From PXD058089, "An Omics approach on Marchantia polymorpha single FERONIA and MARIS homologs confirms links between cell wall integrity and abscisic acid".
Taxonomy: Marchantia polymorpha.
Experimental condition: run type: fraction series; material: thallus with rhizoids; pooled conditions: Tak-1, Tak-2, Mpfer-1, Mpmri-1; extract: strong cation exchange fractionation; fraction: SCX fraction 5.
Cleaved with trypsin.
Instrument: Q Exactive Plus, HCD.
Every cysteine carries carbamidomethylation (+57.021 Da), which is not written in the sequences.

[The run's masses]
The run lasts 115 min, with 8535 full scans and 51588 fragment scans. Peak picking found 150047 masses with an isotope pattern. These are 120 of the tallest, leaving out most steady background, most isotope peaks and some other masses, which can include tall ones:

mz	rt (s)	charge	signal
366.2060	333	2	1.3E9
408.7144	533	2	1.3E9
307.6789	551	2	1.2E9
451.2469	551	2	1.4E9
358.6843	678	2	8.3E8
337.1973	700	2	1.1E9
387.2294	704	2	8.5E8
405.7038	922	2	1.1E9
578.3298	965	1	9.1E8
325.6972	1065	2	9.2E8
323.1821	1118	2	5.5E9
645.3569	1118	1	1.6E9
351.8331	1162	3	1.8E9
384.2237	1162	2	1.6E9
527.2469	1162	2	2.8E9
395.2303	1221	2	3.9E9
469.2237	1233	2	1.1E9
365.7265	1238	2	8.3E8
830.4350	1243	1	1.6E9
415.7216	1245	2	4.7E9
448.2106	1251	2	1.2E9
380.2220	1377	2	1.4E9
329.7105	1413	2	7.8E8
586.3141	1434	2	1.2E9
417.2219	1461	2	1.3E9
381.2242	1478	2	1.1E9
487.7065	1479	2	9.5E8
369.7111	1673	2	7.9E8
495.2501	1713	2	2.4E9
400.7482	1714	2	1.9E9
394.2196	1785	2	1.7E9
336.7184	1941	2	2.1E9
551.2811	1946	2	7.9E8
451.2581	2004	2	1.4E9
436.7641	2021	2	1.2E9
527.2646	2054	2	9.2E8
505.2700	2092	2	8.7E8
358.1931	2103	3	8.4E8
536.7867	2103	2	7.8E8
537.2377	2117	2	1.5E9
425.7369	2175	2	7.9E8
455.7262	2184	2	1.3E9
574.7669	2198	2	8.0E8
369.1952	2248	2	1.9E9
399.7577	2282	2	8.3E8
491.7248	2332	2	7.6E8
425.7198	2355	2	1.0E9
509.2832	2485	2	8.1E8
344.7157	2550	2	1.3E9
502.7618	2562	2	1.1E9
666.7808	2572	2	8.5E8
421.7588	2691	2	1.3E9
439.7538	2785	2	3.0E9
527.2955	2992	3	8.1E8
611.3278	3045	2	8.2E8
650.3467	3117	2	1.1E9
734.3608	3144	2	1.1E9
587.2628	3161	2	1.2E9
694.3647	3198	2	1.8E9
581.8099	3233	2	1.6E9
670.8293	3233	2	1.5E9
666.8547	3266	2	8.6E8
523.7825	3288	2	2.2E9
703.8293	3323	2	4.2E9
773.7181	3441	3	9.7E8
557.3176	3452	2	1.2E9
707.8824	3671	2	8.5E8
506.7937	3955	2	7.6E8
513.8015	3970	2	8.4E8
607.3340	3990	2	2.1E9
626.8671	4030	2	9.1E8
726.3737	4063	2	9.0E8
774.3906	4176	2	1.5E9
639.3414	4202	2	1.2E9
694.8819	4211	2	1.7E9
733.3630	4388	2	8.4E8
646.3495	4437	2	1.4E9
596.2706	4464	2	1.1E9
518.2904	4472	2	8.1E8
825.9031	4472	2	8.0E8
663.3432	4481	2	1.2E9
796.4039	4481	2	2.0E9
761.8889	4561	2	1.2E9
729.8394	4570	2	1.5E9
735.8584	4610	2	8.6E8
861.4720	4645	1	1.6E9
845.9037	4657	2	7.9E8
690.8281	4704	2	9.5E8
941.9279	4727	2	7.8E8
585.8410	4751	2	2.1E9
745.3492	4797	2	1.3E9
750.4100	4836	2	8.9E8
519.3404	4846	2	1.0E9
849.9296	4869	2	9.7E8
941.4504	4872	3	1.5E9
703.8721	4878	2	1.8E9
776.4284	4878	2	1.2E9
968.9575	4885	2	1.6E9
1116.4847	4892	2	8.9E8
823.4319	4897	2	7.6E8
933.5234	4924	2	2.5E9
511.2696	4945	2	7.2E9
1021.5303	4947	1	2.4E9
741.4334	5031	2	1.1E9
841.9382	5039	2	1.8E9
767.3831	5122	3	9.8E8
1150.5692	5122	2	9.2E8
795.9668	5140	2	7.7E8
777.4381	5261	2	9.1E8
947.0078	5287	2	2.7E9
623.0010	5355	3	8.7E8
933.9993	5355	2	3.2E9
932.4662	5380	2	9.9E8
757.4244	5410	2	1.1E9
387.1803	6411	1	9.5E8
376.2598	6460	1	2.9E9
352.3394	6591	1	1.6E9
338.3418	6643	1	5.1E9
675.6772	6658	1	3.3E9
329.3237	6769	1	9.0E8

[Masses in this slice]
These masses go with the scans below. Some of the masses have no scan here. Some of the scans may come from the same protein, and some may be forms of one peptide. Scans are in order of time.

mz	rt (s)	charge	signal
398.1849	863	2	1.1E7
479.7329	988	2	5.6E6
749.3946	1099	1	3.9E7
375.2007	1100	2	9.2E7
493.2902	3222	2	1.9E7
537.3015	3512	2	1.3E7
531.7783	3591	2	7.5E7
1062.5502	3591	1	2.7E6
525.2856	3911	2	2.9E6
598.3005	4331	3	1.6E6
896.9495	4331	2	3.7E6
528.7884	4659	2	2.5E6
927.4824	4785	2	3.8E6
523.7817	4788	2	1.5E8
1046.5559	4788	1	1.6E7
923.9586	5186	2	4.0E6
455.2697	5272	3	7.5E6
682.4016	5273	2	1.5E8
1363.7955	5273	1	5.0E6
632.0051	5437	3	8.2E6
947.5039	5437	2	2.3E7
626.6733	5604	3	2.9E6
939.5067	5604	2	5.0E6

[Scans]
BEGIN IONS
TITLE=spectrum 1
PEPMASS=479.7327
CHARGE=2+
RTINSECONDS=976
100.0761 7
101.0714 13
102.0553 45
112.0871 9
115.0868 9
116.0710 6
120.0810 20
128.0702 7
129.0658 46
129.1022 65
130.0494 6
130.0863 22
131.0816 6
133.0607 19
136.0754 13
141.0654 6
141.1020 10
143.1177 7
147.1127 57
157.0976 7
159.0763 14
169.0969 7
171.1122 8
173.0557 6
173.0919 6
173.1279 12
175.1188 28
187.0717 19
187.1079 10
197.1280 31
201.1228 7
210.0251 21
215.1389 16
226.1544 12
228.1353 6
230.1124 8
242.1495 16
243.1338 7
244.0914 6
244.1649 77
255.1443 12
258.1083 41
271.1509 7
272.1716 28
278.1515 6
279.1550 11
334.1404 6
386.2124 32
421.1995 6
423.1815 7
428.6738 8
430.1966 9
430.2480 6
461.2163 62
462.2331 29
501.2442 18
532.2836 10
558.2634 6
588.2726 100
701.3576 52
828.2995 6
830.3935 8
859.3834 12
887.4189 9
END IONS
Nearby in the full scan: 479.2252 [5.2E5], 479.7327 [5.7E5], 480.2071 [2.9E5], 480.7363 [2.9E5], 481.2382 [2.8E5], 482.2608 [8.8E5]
ID: AGELSDNPR, very strong, 99%
From: NAD(P)H-hydrate epimerase (Mp_1g29150, A0AAF6AVG2)
Peak identities: 101.0714: a2, 102.0553: imm(E), 112.0871: imm(R-NH3), 129.0658: b2, 175.1188: y1, 230.1124: a3, 255.1443: y2-NH3, 258.1083: b3, 272.1716: y2, 386.2124: y3, 501.2442: y4, 588.2726: y5, 701.3576: y6, 830.3935: y7, 887.4189: y8

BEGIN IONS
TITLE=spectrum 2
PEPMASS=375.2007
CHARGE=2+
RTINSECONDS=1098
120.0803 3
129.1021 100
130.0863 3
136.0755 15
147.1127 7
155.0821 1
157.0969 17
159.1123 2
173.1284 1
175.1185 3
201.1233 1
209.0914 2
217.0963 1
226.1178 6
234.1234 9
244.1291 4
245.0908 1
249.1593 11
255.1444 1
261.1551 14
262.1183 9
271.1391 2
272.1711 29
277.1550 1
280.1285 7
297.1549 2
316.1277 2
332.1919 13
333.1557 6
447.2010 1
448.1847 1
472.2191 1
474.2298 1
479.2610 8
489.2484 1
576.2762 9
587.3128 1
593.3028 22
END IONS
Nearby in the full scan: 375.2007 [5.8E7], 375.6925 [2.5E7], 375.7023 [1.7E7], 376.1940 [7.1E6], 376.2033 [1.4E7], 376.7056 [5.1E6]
ID: GVNFANK, very strong, 99%
From: malate dehydrogenase (AXG93_3756s1060, A0A176VFG8)
Peak identities: 120.0803: imm(F), 129.1021: a2, 130.0863: y1-NH3, 147.1127: y1, 157.0969: b2, 234.1234: internal NF-CO, 244.1291: y2-NH3, 261.1551: y2, 262.1183: internal NF, 271.1391: b3, 297.1549: y5++, 332.1919: y3, 333.1557: internal NFA, 447.2010: internal NFAN, 472.2191: b5-NH3, 479.2610: y4, 489.2484: b5, 576.2762: y5-NH3, 593.3028: y5

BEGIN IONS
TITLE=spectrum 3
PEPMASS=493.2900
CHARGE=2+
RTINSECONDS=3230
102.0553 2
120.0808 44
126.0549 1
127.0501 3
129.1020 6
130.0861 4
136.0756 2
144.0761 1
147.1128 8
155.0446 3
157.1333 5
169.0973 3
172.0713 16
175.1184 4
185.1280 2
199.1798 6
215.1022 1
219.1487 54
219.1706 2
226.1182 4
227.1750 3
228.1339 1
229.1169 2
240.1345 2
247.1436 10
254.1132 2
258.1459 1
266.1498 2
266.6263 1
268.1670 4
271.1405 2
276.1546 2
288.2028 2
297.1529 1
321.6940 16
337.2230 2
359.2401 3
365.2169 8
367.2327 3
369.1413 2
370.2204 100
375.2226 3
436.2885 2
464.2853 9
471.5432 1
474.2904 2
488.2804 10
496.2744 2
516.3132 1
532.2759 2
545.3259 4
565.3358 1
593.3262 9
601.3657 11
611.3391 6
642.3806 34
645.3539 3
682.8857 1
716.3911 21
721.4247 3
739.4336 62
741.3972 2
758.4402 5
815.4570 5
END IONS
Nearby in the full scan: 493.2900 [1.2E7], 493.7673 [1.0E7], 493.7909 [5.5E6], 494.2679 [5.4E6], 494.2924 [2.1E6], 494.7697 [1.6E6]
ID: FVPPAVVEK, very strong, 99%
From: NAD(P)H-hydrate epimerase (Mp_1g29150, A0AAF6AVG2)
Peak identities: 102.0553: imm(E), 120.0808: imm(F), 129.1020: y1-H2O, 130.0861: y1-NH3, 147.1128: y1, 169.0973: internal PA, 219.1487: a2, 229.1169: internal VE, 247.1436: b2, 258.1459: y2-H2O, 266.1498: internal PPA, 268.1670: internal PAV, 276.1546: y2, 321.6940: y6++, 365.2169: internal VPPA, 367.2327: internal PAVV, 370.2204: y7++, 375.2226: y3, 464.2853: internal PPAVV, 474.2904: y4, 496.2744: internal PAVVE, 545.3259: y5, 593.3262: internal PPAVVE, 642.3806: y6, 721.4247: y7-H2O, 739.4336: y7
Likely co-fragmented peptide: GNVDIEALR (2+), giving 172.0713: b2, 175.1184: y1, 271.1405: b3, 288.2028: y2, 359.2401: y3, 488.2804: y4, 601.3657: y5, 716.3911: y6, 815.4570: y7

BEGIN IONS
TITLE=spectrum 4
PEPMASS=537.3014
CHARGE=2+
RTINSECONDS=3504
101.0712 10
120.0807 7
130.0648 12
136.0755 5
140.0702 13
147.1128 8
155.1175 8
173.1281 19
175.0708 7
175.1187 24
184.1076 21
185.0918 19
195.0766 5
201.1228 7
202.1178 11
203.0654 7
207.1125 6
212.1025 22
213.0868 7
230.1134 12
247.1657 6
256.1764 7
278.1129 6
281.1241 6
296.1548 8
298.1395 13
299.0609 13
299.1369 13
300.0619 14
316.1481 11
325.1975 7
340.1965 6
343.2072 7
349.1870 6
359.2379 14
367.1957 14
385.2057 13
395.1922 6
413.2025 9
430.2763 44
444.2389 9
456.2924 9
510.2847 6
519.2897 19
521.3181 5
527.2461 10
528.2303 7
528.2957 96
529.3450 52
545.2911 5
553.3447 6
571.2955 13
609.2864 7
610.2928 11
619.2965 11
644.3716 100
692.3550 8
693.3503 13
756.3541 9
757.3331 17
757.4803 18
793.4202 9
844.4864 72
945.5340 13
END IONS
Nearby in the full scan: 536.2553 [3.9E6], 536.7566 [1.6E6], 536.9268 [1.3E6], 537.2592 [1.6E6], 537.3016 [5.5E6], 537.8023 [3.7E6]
ID: QTSIDVAALR, very strong, 99%
From: NAD(P)H-hydrate epimerase (Mp_1g29150, A0AAF6AVG2)
Peak identities: 101.0712: a1, 173.1281: internal SI-CO, 175.1187: y1, 201.1228: internal SI, 202.1178: a2, 212.1025: b2-H2O, 213.0868: b2-NH3, 230.1134: b2, 298.1395: internal SID-H2O, 299.1369: b3-H2O, 316.1481: internal SID, 359.2379: y3, 413.2025: b4-NH3, 430.2763: y4, 527.2461: b5-H2O, 528.2303: b5-NH3, 528.2957: prec-H2O++, 529.3450: y5, 644.3716: y6, 844.4864: y8, 945.5340: y9

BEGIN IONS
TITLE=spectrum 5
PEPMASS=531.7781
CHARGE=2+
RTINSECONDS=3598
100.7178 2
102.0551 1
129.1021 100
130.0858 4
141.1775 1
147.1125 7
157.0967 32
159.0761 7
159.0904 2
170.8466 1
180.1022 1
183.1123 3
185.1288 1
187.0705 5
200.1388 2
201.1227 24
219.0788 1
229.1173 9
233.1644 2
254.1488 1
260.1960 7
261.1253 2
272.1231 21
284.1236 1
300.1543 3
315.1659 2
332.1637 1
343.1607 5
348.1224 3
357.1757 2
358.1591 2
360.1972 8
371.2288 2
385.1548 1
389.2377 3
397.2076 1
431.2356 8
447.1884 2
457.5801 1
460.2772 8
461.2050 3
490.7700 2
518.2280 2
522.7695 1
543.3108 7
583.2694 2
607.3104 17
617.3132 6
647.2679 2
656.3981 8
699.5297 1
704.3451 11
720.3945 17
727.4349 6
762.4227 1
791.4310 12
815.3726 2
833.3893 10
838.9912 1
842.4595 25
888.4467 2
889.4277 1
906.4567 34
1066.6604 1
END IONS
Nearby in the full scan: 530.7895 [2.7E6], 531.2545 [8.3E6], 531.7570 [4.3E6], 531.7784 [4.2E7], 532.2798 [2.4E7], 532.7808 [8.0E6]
ID: GVDALM[Oxidation]AELK, very strong, 99%
From: malate dehydrogenase (AXG93_3756s1060, A0A176VFG8)
Peak identities: 102.0551: imm(E), 129.1021: a2, 130.0858: y1-NH3, 147.1125: y1, 157.0967: b2, 159.0761: internal DA-CO, 185.1288: internal AL, 187.0705: internal DA, 219.0788: internal M[Oxidation]A, 260.1960: y2, 261.1253: internal LM[Oxidation], 272.1231: b3, 300.1543: internal DAL, 315.1659: a4, 332.1637: internal ALM[Oxidation], 343.1607: b4, 348.1224: internal M[Oxidation]AE, 371.2288: y3-H2O, 389.2377: y3, 447.1884: internal DALM[Oxidation], 460.2772: y4, 461.2050: internal LM[Oxidation]AE, 522.7695: prec-H2O++, 543.3108: y5-CH4SO, 607.3104: y5, 656.3981: y6-CH4SO, 720.3945: y6, 727.4349: y7-CH4SO, 791.4310: y7, 842.4595: y8-CH4SO, 888.4467: y8-H2O, 889.4277: y8-NH3, 906.4567: y8

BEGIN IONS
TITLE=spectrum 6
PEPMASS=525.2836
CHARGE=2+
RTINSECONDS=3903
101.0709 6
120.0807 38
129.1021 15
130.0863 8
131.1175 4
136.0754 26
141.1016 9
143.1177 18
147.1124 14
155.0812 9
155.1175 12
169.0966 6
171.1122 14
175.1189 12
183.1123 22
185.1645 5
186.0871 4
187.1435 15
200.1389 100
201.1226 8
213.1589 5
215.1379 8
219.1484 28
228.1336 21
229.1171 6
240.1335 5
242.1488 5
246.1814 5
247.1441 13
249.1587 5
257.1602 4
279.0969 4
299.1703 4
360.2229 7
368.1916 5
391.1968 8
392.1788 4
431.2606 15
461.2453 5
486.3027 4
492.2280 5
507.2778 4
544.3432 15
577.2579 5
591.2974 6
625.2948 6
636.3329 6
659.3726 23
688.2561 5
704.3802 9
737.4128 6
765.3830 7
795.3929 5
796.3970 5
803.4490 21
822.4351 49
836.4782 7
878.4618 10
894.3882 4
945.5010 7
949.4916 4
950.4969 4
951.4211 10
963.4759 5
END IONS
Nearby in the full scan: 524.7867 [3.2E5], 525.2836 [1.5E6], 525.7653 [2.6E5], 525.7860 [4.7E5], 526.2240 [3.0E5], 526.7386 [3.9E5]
ID: NLYDIANVK, very strong, 99%
From: malate dehydrogenase (AXG93_3756s1060, A0A176VFG8)
Peak identities: 129.1021: y1-H2O, 130.0863: y1-NH3, 136.0754: imm(Y), 147.1124: y1, 200.1389: a2, 228.1336: b2, 246.1814: y2, 299.1703: internal IAN, 360.2229: y3, 391.1968: b3, 392.1788: internal LYD, 431.2606: y4, 544.3432: y5, 659.3726: y6, 822.4351: y7

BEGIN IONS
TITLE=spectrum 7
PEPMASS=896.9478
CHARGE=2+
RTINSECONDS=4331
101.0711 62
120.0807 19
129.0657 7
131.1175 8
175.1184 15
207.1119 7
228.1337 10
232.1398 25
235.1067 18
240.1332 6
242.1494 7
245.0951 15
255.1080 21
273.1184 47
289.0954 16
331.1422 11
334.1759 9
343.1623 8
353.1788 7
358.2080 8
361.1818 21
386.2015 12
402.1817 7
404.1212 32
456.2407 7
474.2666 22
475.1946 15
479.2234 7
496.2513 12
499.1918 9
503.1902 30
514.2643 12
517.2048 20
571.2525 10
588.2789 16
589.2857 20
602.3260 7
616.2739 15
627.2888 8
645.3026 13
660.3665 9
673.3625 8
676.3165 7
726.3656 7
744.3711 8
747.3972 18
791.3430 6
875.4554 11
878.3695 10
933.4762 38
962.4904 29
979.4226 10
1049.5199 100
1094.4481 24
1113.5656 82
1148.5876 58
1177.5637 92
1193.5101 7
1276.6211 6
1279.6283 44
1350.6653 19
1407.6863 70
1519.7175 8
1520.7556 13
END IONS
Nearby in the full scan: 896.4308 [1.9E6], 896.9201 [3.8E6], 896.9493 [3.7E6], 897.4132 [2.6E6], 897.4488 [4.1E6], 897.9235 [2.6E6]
ID: GSQIGAMVSSQSSVIEGR, very strong, 99%
From: NAD(P)H-hydrate epimerase (Mp_1g29150, A0AAF6AVG2)
Peak identities: 101.0711: imm(Q), 129.0657: internal GA, 175.1184: y1, 232.1398: y2, 242.1494: internal QI, 255.1080: b3-H2O, 273.1184: b3, 358.2080: a4, 361.1818: y3, 386.2015: b4, 474.2666: y4, 496.2513: b6-H2O, 514.2643: b6, 627.2888: b7-H2O, 645.3026: b7, 660.3665: y6, 726.3656: b8-H2O, 744.3711: b8, 747.3972: y7, 875.4554: y8, 962.4904: y9, 1049.5199: y10, 1148.5876: y11, 1279.6283: y12, 1350.6653: y13, 1407.6863: y14
Likely co-fragmented peptide: ICGADVPM[Oxidation]PYAANLER (2+), giving 331.1422: b3, 402.1817: b4, 517.2048: b5, 602.3260: y5, 616.2739: b6, 673.3625: y6, 933.4762: y8, 1177.5637: y10, 1519.7175: y14

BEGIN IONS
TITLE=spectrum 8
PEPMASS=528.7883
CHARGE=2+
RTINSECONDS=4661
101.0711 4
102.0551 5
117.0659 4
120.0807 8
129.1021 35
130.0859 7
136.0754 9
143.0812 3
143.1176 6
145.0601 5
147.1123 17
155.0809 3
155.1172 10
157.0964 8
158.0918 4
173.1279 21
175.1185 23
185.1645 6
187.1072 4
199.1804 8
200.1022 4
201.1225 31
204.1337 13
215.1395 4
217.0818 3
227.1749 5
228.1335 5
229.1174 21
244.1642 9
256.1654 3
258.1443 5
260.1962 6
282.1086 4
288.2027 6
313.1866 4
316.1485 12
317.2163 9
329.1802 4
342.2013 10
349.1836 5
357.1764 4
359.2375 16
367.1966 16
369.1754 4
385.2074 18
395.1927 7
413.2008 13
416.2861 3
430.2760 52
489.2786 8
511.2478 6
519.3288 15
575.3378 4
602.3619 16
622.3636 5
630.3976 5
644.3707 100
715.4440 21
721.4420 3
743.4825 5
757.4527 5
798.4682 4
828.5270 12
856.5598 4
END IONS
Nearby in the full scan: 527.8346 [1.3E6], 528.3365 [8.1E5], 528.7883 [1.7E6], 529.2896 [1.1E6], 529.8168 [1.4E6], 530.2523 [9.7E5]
Relative to scan 4, this peptide measures about 17.03 Da lighter. Recurring here: scan 4's y1, y3, y4 and y6.
ID: [Gln->pyro-Glu]-QTSIDVAALR, very strong, 99%
From: NAD(P)H-hydrate epimerase (Mp_1g29150, A0AAF6AVG2)
Peak identities: 101.0711: imm(Q), 158.0918: y1-NH3, 175.1185: y1, 256.1654: internal AAL, 282.1086: b3-H2O, 288.2027: y2, 316.1485: internal SID, 357.1764: internal DVAA, 359.2375: y3, 385.2074: a4, 395.1927: b4-H2O, 413.2008: b4, 430.2760: y4, 644.3707: y6, 757.4527: y7

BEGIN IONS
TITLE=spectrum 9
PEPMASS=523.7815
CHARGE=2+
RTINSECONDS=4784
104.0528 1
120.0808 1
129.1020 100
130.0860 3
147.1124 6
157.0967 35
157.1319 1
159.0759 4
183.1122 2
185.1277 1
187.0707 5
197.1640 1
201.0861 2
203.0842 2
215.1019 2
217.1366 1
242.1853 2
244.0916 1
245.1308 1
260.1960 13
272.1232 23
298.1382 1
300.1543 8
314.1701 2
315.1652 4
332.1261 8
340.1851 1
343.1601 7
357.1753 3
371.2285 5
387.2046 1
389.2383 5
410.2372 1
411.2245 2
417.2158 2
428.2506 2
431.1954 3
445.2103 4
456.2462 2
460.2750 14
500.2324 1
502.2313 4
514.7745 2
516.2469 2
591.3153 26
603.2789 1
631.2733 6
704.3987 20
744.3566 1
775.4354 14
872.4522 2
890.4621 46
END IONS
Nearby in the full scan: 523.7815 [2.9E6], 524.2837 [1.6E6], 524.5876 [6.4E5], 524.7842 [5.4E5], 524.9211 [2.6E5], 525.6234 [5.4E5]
Against scan 5, this peptide measures about 15.99 Da lighter. Recurring here: that scan's b2, b3, b4, y1, y2, y3 and y4. Shifted by that mass: scan 5's y5 to 591.3153, y6 to 704.3987, y7 to 775.4354, y8 to 890.4621.
ID: GVDALMAELK, very strong, 99%
From: malate dehydrogenase (AXG93_3756s1060, A0A176VFG8)
Peak identities: 104.0528: imm(M), 129.1020: a2, 130.0860: y1-NH3, 147.1124: y1, 157.0967: b2, 157.1319: internal AL-CO, 159.0759: internal DA-CO, 185.1277: internal AL, 187.0707: internal DA, 201.0861: internal AE, 203.0842: internal MA, 215.1019: internal VD, 217.1366: internal LM-CO, 242.1853: y2-H2O, 245.1308: internal LM, 260.1960: y2, 272.1232: b3, 300.1543: internal DAL, 314.1701: internal AEL, 315.1652: a4, 332.1261: internal MAE, 343.1601: b4, 371.2285: y3-H2O, 387.2046: internal ALMA, 389.2383: y3, 428.2506: a5, 431.1954: internal DALM, 445.2103: internal LMAE, 456.2462: b5, 460.2750: y4, 514.7745: prec-H2O++, 591.3153: y5, 704.3987: y6, 775.4354: y7, 872.4522: y8-H2O, 890.4621: y8

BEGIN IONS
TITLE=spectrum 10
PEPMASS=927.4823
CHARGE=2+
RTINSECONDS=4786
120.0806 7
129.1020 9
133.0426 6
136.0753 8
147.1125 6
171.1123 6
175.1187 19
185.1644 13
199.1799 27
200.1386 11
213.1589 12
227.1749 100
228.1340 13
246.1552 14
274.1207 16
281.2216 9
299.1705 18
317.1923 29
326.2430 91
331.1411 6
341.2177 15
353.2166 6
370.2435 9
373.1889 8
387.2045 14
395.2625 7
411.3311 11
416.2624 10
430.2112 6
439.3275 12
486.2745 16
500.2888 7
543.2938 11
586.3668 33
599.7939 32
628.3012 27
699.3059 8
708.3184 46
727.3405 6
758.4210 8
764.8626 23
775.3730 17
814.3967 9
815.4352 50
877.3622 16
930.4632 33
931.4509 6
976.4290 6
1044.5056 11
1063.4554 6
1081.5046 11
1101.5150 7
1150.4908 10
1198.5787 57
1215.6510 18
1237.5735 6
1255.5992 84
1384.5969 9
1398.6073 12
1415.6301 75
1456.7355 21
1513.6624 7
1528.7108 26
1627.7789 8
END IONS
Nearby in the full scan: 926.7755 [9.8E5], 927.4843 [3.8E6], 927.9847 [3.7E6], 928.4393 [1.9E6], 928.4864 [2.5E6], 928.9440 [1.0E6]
ID: ILVICGPGNN[Deamidated]GGDGLVAAR, very strong, 99%
From: NAD(P)H-hydrate epimerase (Mp_1g29150, A0AAF6AVG2)
Peak identities: 133.0426: imm(C(cam)), 171.1123: internal GL, 175.1187: y1, 185.1644: internal LV-CO, 199.1799: a2, 213.1589: internal LV, 227.1749: b2, 246.1552: y2, 274.1207: internal IC, 317.1923: y3, 326.2430: b3, 331.1411: internal ICG, 341.2177: internal GLVA, 373.1889: internal VIC, 411.3311: a4, 416.2624: y4, 430.2112: internal VICG, 439.3275: b4, 486.2745: internal LVIC, 586.3668: y6, 599.7939: y13++, 628.3012: y14++, 708.3184: y15++, 758.4210: y8, 764.8626: y16++, 814.3967: y17++, 815.4352: y9, 930.4632: y10, 1044.5056: y11, 1198.5787: y13, 1255.5992: y14, 1398.6073: y15-NH3, 1415.6301: y15, 1528.7108: y16, 1627.7789: y17

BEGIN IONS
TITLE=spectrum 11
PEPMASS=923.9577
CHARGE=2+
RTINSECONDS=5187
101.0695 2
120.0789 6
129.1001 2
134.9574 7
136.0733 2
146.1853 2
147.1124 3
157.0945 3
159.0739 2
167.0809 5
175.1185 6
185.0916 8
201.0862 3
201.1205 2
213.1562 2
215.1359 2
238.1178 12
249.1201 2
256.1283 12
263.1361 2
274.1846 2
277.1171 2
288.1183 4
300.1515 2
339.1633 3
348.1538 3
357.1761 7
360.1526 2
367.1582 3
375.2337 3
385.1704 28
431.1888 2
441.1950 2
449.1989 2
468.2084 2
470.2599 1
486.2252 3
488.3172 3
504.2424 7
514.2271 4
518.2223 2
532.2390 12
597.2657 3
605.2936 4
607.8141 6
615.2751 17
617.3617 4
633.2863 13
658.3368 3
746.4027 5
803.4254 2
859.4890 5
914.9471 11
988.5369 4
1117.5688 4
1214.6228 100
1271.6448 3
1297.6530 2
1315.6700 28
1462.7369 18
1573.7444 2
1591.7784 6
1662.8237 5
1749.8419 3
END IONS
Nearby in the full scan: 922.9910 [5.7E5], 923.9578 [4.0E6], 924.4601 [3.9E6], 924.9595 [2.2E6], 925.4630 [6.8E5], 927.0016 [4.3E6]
ID: PSAEFTPEEIEELTVR, very strong, 99%
From: malate dehydrogenase (AXG93_3756s1060, A0A176VFG8)
Peak identities: 120.0789: imm(F), 157.0945: a2, 167.0809: b2-H2O, 175.1185: y1, 185.0916: b2, 201.0862: internal AE, 238.1178: b3-H2O, 256.1283: b3, 274.1846: y2, 277.1171: internal EF, 288.1183: internal SAE, 348.1538: internal AEF, 357.1761: a4, 367.1582: b4-H2O, 375.2337: y3, 385.1704: b4, 449.1989: internal AEFT, 488.3172: y4, 504.2424: a5, 514.2271: b5-H2O, 532.2390: b5, 605.2936: a6, 607.8141: y10++, 615.2751: b6-H2O, 617.3617: y5, 633.2863: b6, 658.3368: y11++, 746.4027: y6, 859.4890: y7, 914.9471: prec-H2O++, 988.5369: y8, 1117.5688: y9, 1214.6228: y10, 1297.6530: y11-H2O, 1315.6700: y11, 1462.7369: y12, 1591.7784: y13, 1662.8237: y14, 1749.8419: y15

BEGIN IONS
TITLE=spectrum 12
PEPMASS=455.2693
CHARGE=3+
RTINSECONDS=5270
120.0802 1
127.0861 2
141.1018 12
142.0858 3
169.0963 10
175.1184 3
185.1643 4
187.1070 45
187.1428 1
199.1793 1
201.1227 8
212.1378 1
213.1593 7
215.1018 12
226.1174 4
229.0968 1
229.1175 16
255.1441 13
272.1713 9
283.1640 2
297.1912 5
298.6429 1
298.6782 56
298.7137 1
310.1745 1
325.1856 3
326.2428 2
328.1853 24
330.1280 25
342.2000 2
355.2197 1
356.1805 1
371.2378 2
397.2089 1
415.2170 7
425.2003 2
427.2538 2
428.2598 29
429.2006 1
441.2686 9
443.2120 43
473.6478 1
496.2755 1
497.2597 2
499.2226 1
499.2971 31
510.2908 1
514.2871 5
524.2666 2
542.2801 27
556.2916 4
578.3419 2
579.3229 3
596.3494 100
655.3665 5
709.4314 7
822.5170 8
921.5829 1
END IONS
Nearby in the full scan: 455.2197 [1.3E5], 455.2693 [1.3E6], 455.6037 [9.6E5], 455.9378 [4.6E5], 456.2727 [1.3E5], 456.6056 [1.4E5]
ID: DVDLVIIPAGVPR, very strong, 99%
From: malate dehydrogenase (AXG93_3756s1060, A0A176VFG8)
Peak identities: 141.1018: internal PA-CO, 169.0963: internal PA, 175.1184: y1, 185.1643: internal LV-CO, 187.1070: a2, 201.1227: internal DL-CO, 213.1593: internal LV, 215.1018: b2, 226.1174: internal PAG, 229.1175: internal DL, 255.1441: y2-NH3, 272.1713: y2, 298.6782: y6++, 325.1856: internal PAGV, 326.2428: internal LVI, 328.1853: internal VDL, 330.1280: b3, 355.2197: y7++, 371.2378: y3, 415.2170: a4, 425.2003: b4-H2O, 427.2538: internal VDLV, 428.2598: y4, 441.2686: internal DLVI, 443.2120: b4, 499.2971: y5, 514.2871: a5, 524.2666: b5-H2O, 542.2801: b5, 579.3229: y6-NH3, 596.3494: y6, 655.3665: b6, 709.4314: y7, 822.5170: y8, 921.5829: y9

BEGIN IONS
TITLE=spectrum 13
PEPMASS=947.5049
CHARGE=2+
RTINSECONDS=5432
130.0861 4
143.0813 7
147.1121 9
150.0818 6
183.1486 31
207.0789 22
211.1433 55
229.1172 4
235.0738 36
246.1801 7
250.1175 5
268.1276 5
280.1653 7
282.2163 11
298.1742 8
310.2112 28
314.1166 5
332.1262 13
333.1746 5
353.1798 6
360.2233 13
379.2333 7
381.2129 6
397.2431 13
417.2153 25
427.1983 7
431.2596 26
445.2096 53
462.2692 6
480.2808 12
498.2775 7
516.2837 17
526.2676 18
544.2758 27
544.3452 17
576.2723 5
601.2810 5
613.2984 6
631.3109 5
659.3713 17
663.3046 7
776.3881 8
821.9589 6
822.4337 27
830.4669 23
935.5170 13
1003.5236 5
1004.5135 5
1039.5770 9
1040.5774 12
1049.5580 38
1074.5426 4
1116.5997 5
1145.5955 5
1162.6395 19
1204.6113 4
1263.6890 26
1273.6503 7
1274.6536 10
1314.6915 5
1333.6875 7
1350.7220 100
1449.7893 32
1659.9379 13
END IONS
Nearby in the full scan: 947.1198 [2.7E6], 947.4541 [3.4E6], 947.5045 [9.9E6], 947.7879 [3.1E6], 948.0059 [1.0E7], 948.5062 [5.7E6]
Against scan 6, this peptide measures about 844.44 Da heavier. Shared peaks include scan 6's y1, y2, y3, y4, y5, y6 and y7.
ID: M[Oxidation]SPLVSTLNLYDIANVK, very strong, 99%
From: malate dehydrogenase (AXG93_3756s1060, A0A176VFG8)
Peak identities: 130.0861: y1-NH3, 147.1121: y1, 183.1486: internal PL-CO, 207.0789: a2, 211.1433: internal PL, 229.1172: internal DI, 235.0738: b2, 246.1801: y2, 268.1276: b3-CH4SO, 280.1653: internal SPL-H2O, 298.1742: internal SPL, 310.2112: internal PLV, 314.1166: b3-H2O, 332.1262: b3, 360.2233: y3, 381.2129: b4-CH4SO, 397.2431: internal SPLV, 417.2153: a4, 427.1983: b4-H2O, 431.2596: y4, 445.2096: b4, 480.2808: b5-CH4SO, 516.2837: a5, 526.2676: b5-H2O, 544.2758: b5, 544.3452: y5, 613.2984: b6-H2O, 631.3109: b6, 659.3713: y6, 821.9589: y15-NH3++, 822.4337: y7, 830.4669: y15++, 935.5170: y8, 1049.5580: y9, 1162.6395: y10, 1263.6890: y11, 1333.6875: y12-NH3, 1350.7220: y12, 1449.7893: y13, 1659.9379: y15

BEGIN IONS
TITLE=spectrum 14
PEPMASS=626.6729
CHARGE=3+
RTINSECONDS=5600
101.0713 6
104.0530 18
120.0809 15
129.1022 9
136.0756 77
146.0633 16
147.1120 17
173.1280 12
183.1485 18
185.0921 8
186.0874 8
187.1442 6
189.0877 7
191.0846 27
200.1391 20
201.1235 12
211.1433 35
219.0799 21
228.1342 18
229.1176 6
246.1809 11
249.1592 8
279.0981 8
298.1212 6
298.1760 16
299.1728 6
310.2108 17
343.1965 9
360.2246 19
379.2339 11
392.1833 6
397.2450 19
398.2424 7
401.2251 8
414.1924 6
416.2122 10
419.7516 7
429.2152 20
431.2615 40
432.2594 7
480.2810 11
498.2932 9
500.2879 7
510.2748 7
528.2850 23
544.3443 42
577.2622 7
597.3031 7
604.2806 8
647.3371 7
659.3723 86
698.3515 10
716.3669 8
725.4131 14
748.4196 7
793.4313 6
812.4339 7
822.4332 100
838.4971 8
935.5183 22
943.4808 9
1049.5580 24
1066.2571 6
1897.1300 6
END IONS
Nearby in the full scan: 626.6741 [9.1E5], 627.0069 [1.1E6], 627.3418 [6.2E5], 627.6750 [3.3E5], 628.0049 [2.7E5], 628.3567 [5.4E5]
Compared with scan 13, this peptide measures about 16.00 Da lighter. Shared peaks include scan 13's y2, y3, y4, y5, y6, y7, y8 and y9. Moved by the same mass: that scan's b2 to 219.0799, b4 to 429.2152, b5 to 528.2850.
ID: MSPLVSTLNLYDIANVK, very strong, 99%
From: malate dehydrogenase (AXG93_3756s1060, A0A176VFG8)
Peak identities: 104.0530: imm(M), 129.1022: y1-H2O, 136.0756: imm(Y), 147.1120: y1, 183.1485: internal PL-CO, 185.0921: internal SP, 186.0874: internal AN, 189.0877: internal ST, 191.0846: a2, 200.1391: internal LN-CO, 201.1235: internal DI-CO, 211.1433: internal PL, 219.0799: b2, 228.1342: internal LN, 229.1176: internal DI, 246.1809: y2, 279.0981: internal YD, 298.1212: b3-H2O, 298.1760: internal SPL, 299.1728: internal IAN, 310.2108: internal PLV, 343.1965: y3-NH3, 360.2246: y3, 392.1833: internal LYD, 397.2450: internal SPLV, 398.2424: internal IANV, 416.2122: internal STLN, 429.2152: b4, 431.2615: y4, 498.2932: internal PLVST, 500.2879: a5, 510.2748: b5-H2O, 528.2850: b5, 544.3443: y5, 597.3031: b6-H2O, 659.3723: y6, 698.3515: b7-H2O, 716.3669: b7, 822.4332: y7, 935.5183: y8, 943.4808: b9, 1049.5580: y9

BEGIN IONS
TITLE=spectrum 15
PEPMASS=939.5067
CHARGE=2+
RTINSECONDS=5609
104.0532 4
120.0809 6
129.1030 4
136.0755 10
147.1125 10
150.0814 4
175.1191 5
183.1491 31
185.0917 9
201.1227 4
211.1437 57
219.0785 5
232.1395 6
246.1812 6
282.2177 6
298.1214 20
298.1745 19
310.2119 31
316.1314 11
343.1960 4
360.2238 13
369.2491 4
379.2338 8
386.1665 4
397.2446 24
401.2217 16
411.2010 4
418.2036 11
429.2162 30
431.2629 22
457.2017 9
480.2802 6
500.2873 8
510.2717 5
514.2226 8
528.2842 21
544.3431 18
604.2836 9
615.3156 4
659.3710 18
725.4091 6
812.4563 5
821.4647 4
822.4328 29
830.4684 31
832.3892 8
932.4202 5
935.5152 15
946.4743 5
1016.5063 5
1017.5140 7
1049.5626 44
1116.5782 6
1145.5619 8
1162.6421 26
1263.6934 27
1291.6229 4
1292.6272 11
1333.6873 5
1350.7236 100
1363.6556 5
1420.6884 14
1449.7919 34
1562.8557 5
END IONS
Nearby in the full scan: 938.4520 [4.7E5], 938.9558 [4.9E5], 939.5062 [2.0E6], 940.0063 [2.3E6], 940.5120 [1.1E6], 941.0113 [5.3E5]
Same neutral mass as scan 14, at another charge and at about the same time. The peaks in common include scan 14's y2, y3, y4, y5, y6, y7, y8 and y9.
ID: MSPLVSTLNLYDIANVK, very strong, 99%
From: malate dehydrogenase (AXG93_3756s1060, A0A176VFG8)
Peak identities: 104.0532: imm(M), 129.1030: y1-H2O, 136.0755: imm(Y), 147.1125: y1, 183.1491: internal PL-CO, 185.0917: internal SP, 211.1437: internal PL, 219.0785: b2, 246.1812: y2, 298.1214: b3-H2O, 298.1745: internal SPL, 310.2119: internal PLV, 316.1314: b3, 343.1960: y3-NH3, 360.2238: y3, 397.2446: internal SPLV, 401.2217: a4, 411.2010: b4-H2O, 429.2162: b4, 431.2629: y4, 500.2873: a5, 510.2717: b5-H2O, 528.2842: b5, 544.3431: y5, 615.3156: b6, 659.3710: y6, 821.4647: y15-H2O++, 822.4328: y7, 830.4684: y15++, 935.5152: y8, 1049.5626: y9, 1162.6421: y10, 1263.6934: y11, 1333.6873: y12-NH3, 1350.7236: y12, 1449.7919: y13

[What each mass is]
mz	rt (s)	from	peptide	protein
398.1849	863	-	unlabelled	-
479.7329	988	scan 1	AGELSDNPR	NAD(P)H-hydrate epimerase (A0AAF6AVG2)
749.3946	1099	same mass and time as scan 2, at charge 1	GVNFANK	malate dehydrogenase (A0A176VFG8)
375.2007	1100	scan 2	GVNFANK	malate dehydrogenase (A0A176VFG8)
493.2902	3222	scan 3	FVPPAVVEK	NAD(P)H-hydrate epimerase (A0AAF6AVG2)
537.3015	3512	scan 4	QTSIDVAALR	NAD(P)H-hydrate epimerase (A0AAF6AVG2)
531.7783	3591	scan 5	GVDALM[Oxidation]AELK	malate dehydrogenase (A0A176VFG8)
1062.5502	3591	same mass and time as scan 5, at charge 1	GVDALM[Oxidation]AELK	malate dehydrogenase (A0A176VFG8)
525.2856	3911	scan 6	NLYDIANVK	malate dehydrogenase (A0A176VFG8)
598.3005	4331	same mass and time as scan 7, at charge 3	GSQIGAMVSSQSSVIEGR	NAD(P)H-hydrate epimerase (A0AAF6AVG2)
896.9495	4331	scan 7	GSQIGAMVSSQSSVIEGR	NAD(P)H-hydrate epimerase (A0AAF6AVG2)
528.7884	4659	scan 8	[Gln->pyro-Glu]-QTSIDVAALR	NAD(P)H-hydrate epimerase (A0AAF6AVG2)
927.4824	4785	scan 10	ILVICGPGNN[Deamidated]GGDGLVAAR	NAD(P)H-hydrate epimerase (A0AAF6AVG2)
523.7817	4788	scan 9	GVDALMAELK	malate dehydrogenase (A0A176VFG8)
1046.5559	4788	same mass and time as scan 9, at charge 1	GVDALMAELK	malate dehydrogenase (A0A176VFG8)
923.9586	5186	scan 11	PSAEFTPEEIEELTVR	malate dehydrogenase (A0A176VFG8)
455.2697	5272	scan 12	DVDLVIIPAGVPR	malate dehydrogenase (A0A176VFG8)
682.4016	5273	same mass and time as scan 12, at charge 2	DVDLVIIPAGVPR	malate dehydrogenase (A0A176VFG8)
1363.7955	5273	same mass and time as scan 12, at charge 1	DVDLVIIPAGVPR	malate dehydrogenase (A0A176VFG8)
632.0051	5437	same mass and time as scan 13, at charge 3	M[Oxidation]SPLVSTLNLYDIANVK	malate dehydrogenase (A0A176VFG8)
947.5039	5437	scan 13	M[Oxidation]SPLVSTLNLYDIANVK	malate dehydrogenase (A0A176VFG8)
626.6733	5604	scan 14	MSPLVSTLNLYDIANVK	malate dehydrogenase (A0A176VFG8)
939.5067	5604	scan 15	MSPLVSTLNLYDIANVK	malate dehydrogenase (A0A176VFG8)

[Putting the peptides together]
- Scans 1, 3, 4, 7, 8 and 10: 5 peptides of NAD(P)H-hydrate epimerase (Mp_1g29150, A0AAF6AVG2). These scans cover residues 188-206, 349-357, 377-386, 462-470 and 508-525 of its 596 residues.
- Scans 2, 5, 6, 9, 11, 12, 13, 14 and 15: 6 peptides of malate dehydrogenase (AXG93_3756s1060, A0A176VFG8). These scans cover residues 160-176, 206-218, 328-343, 431-440 and 446-452 of its 457 residues.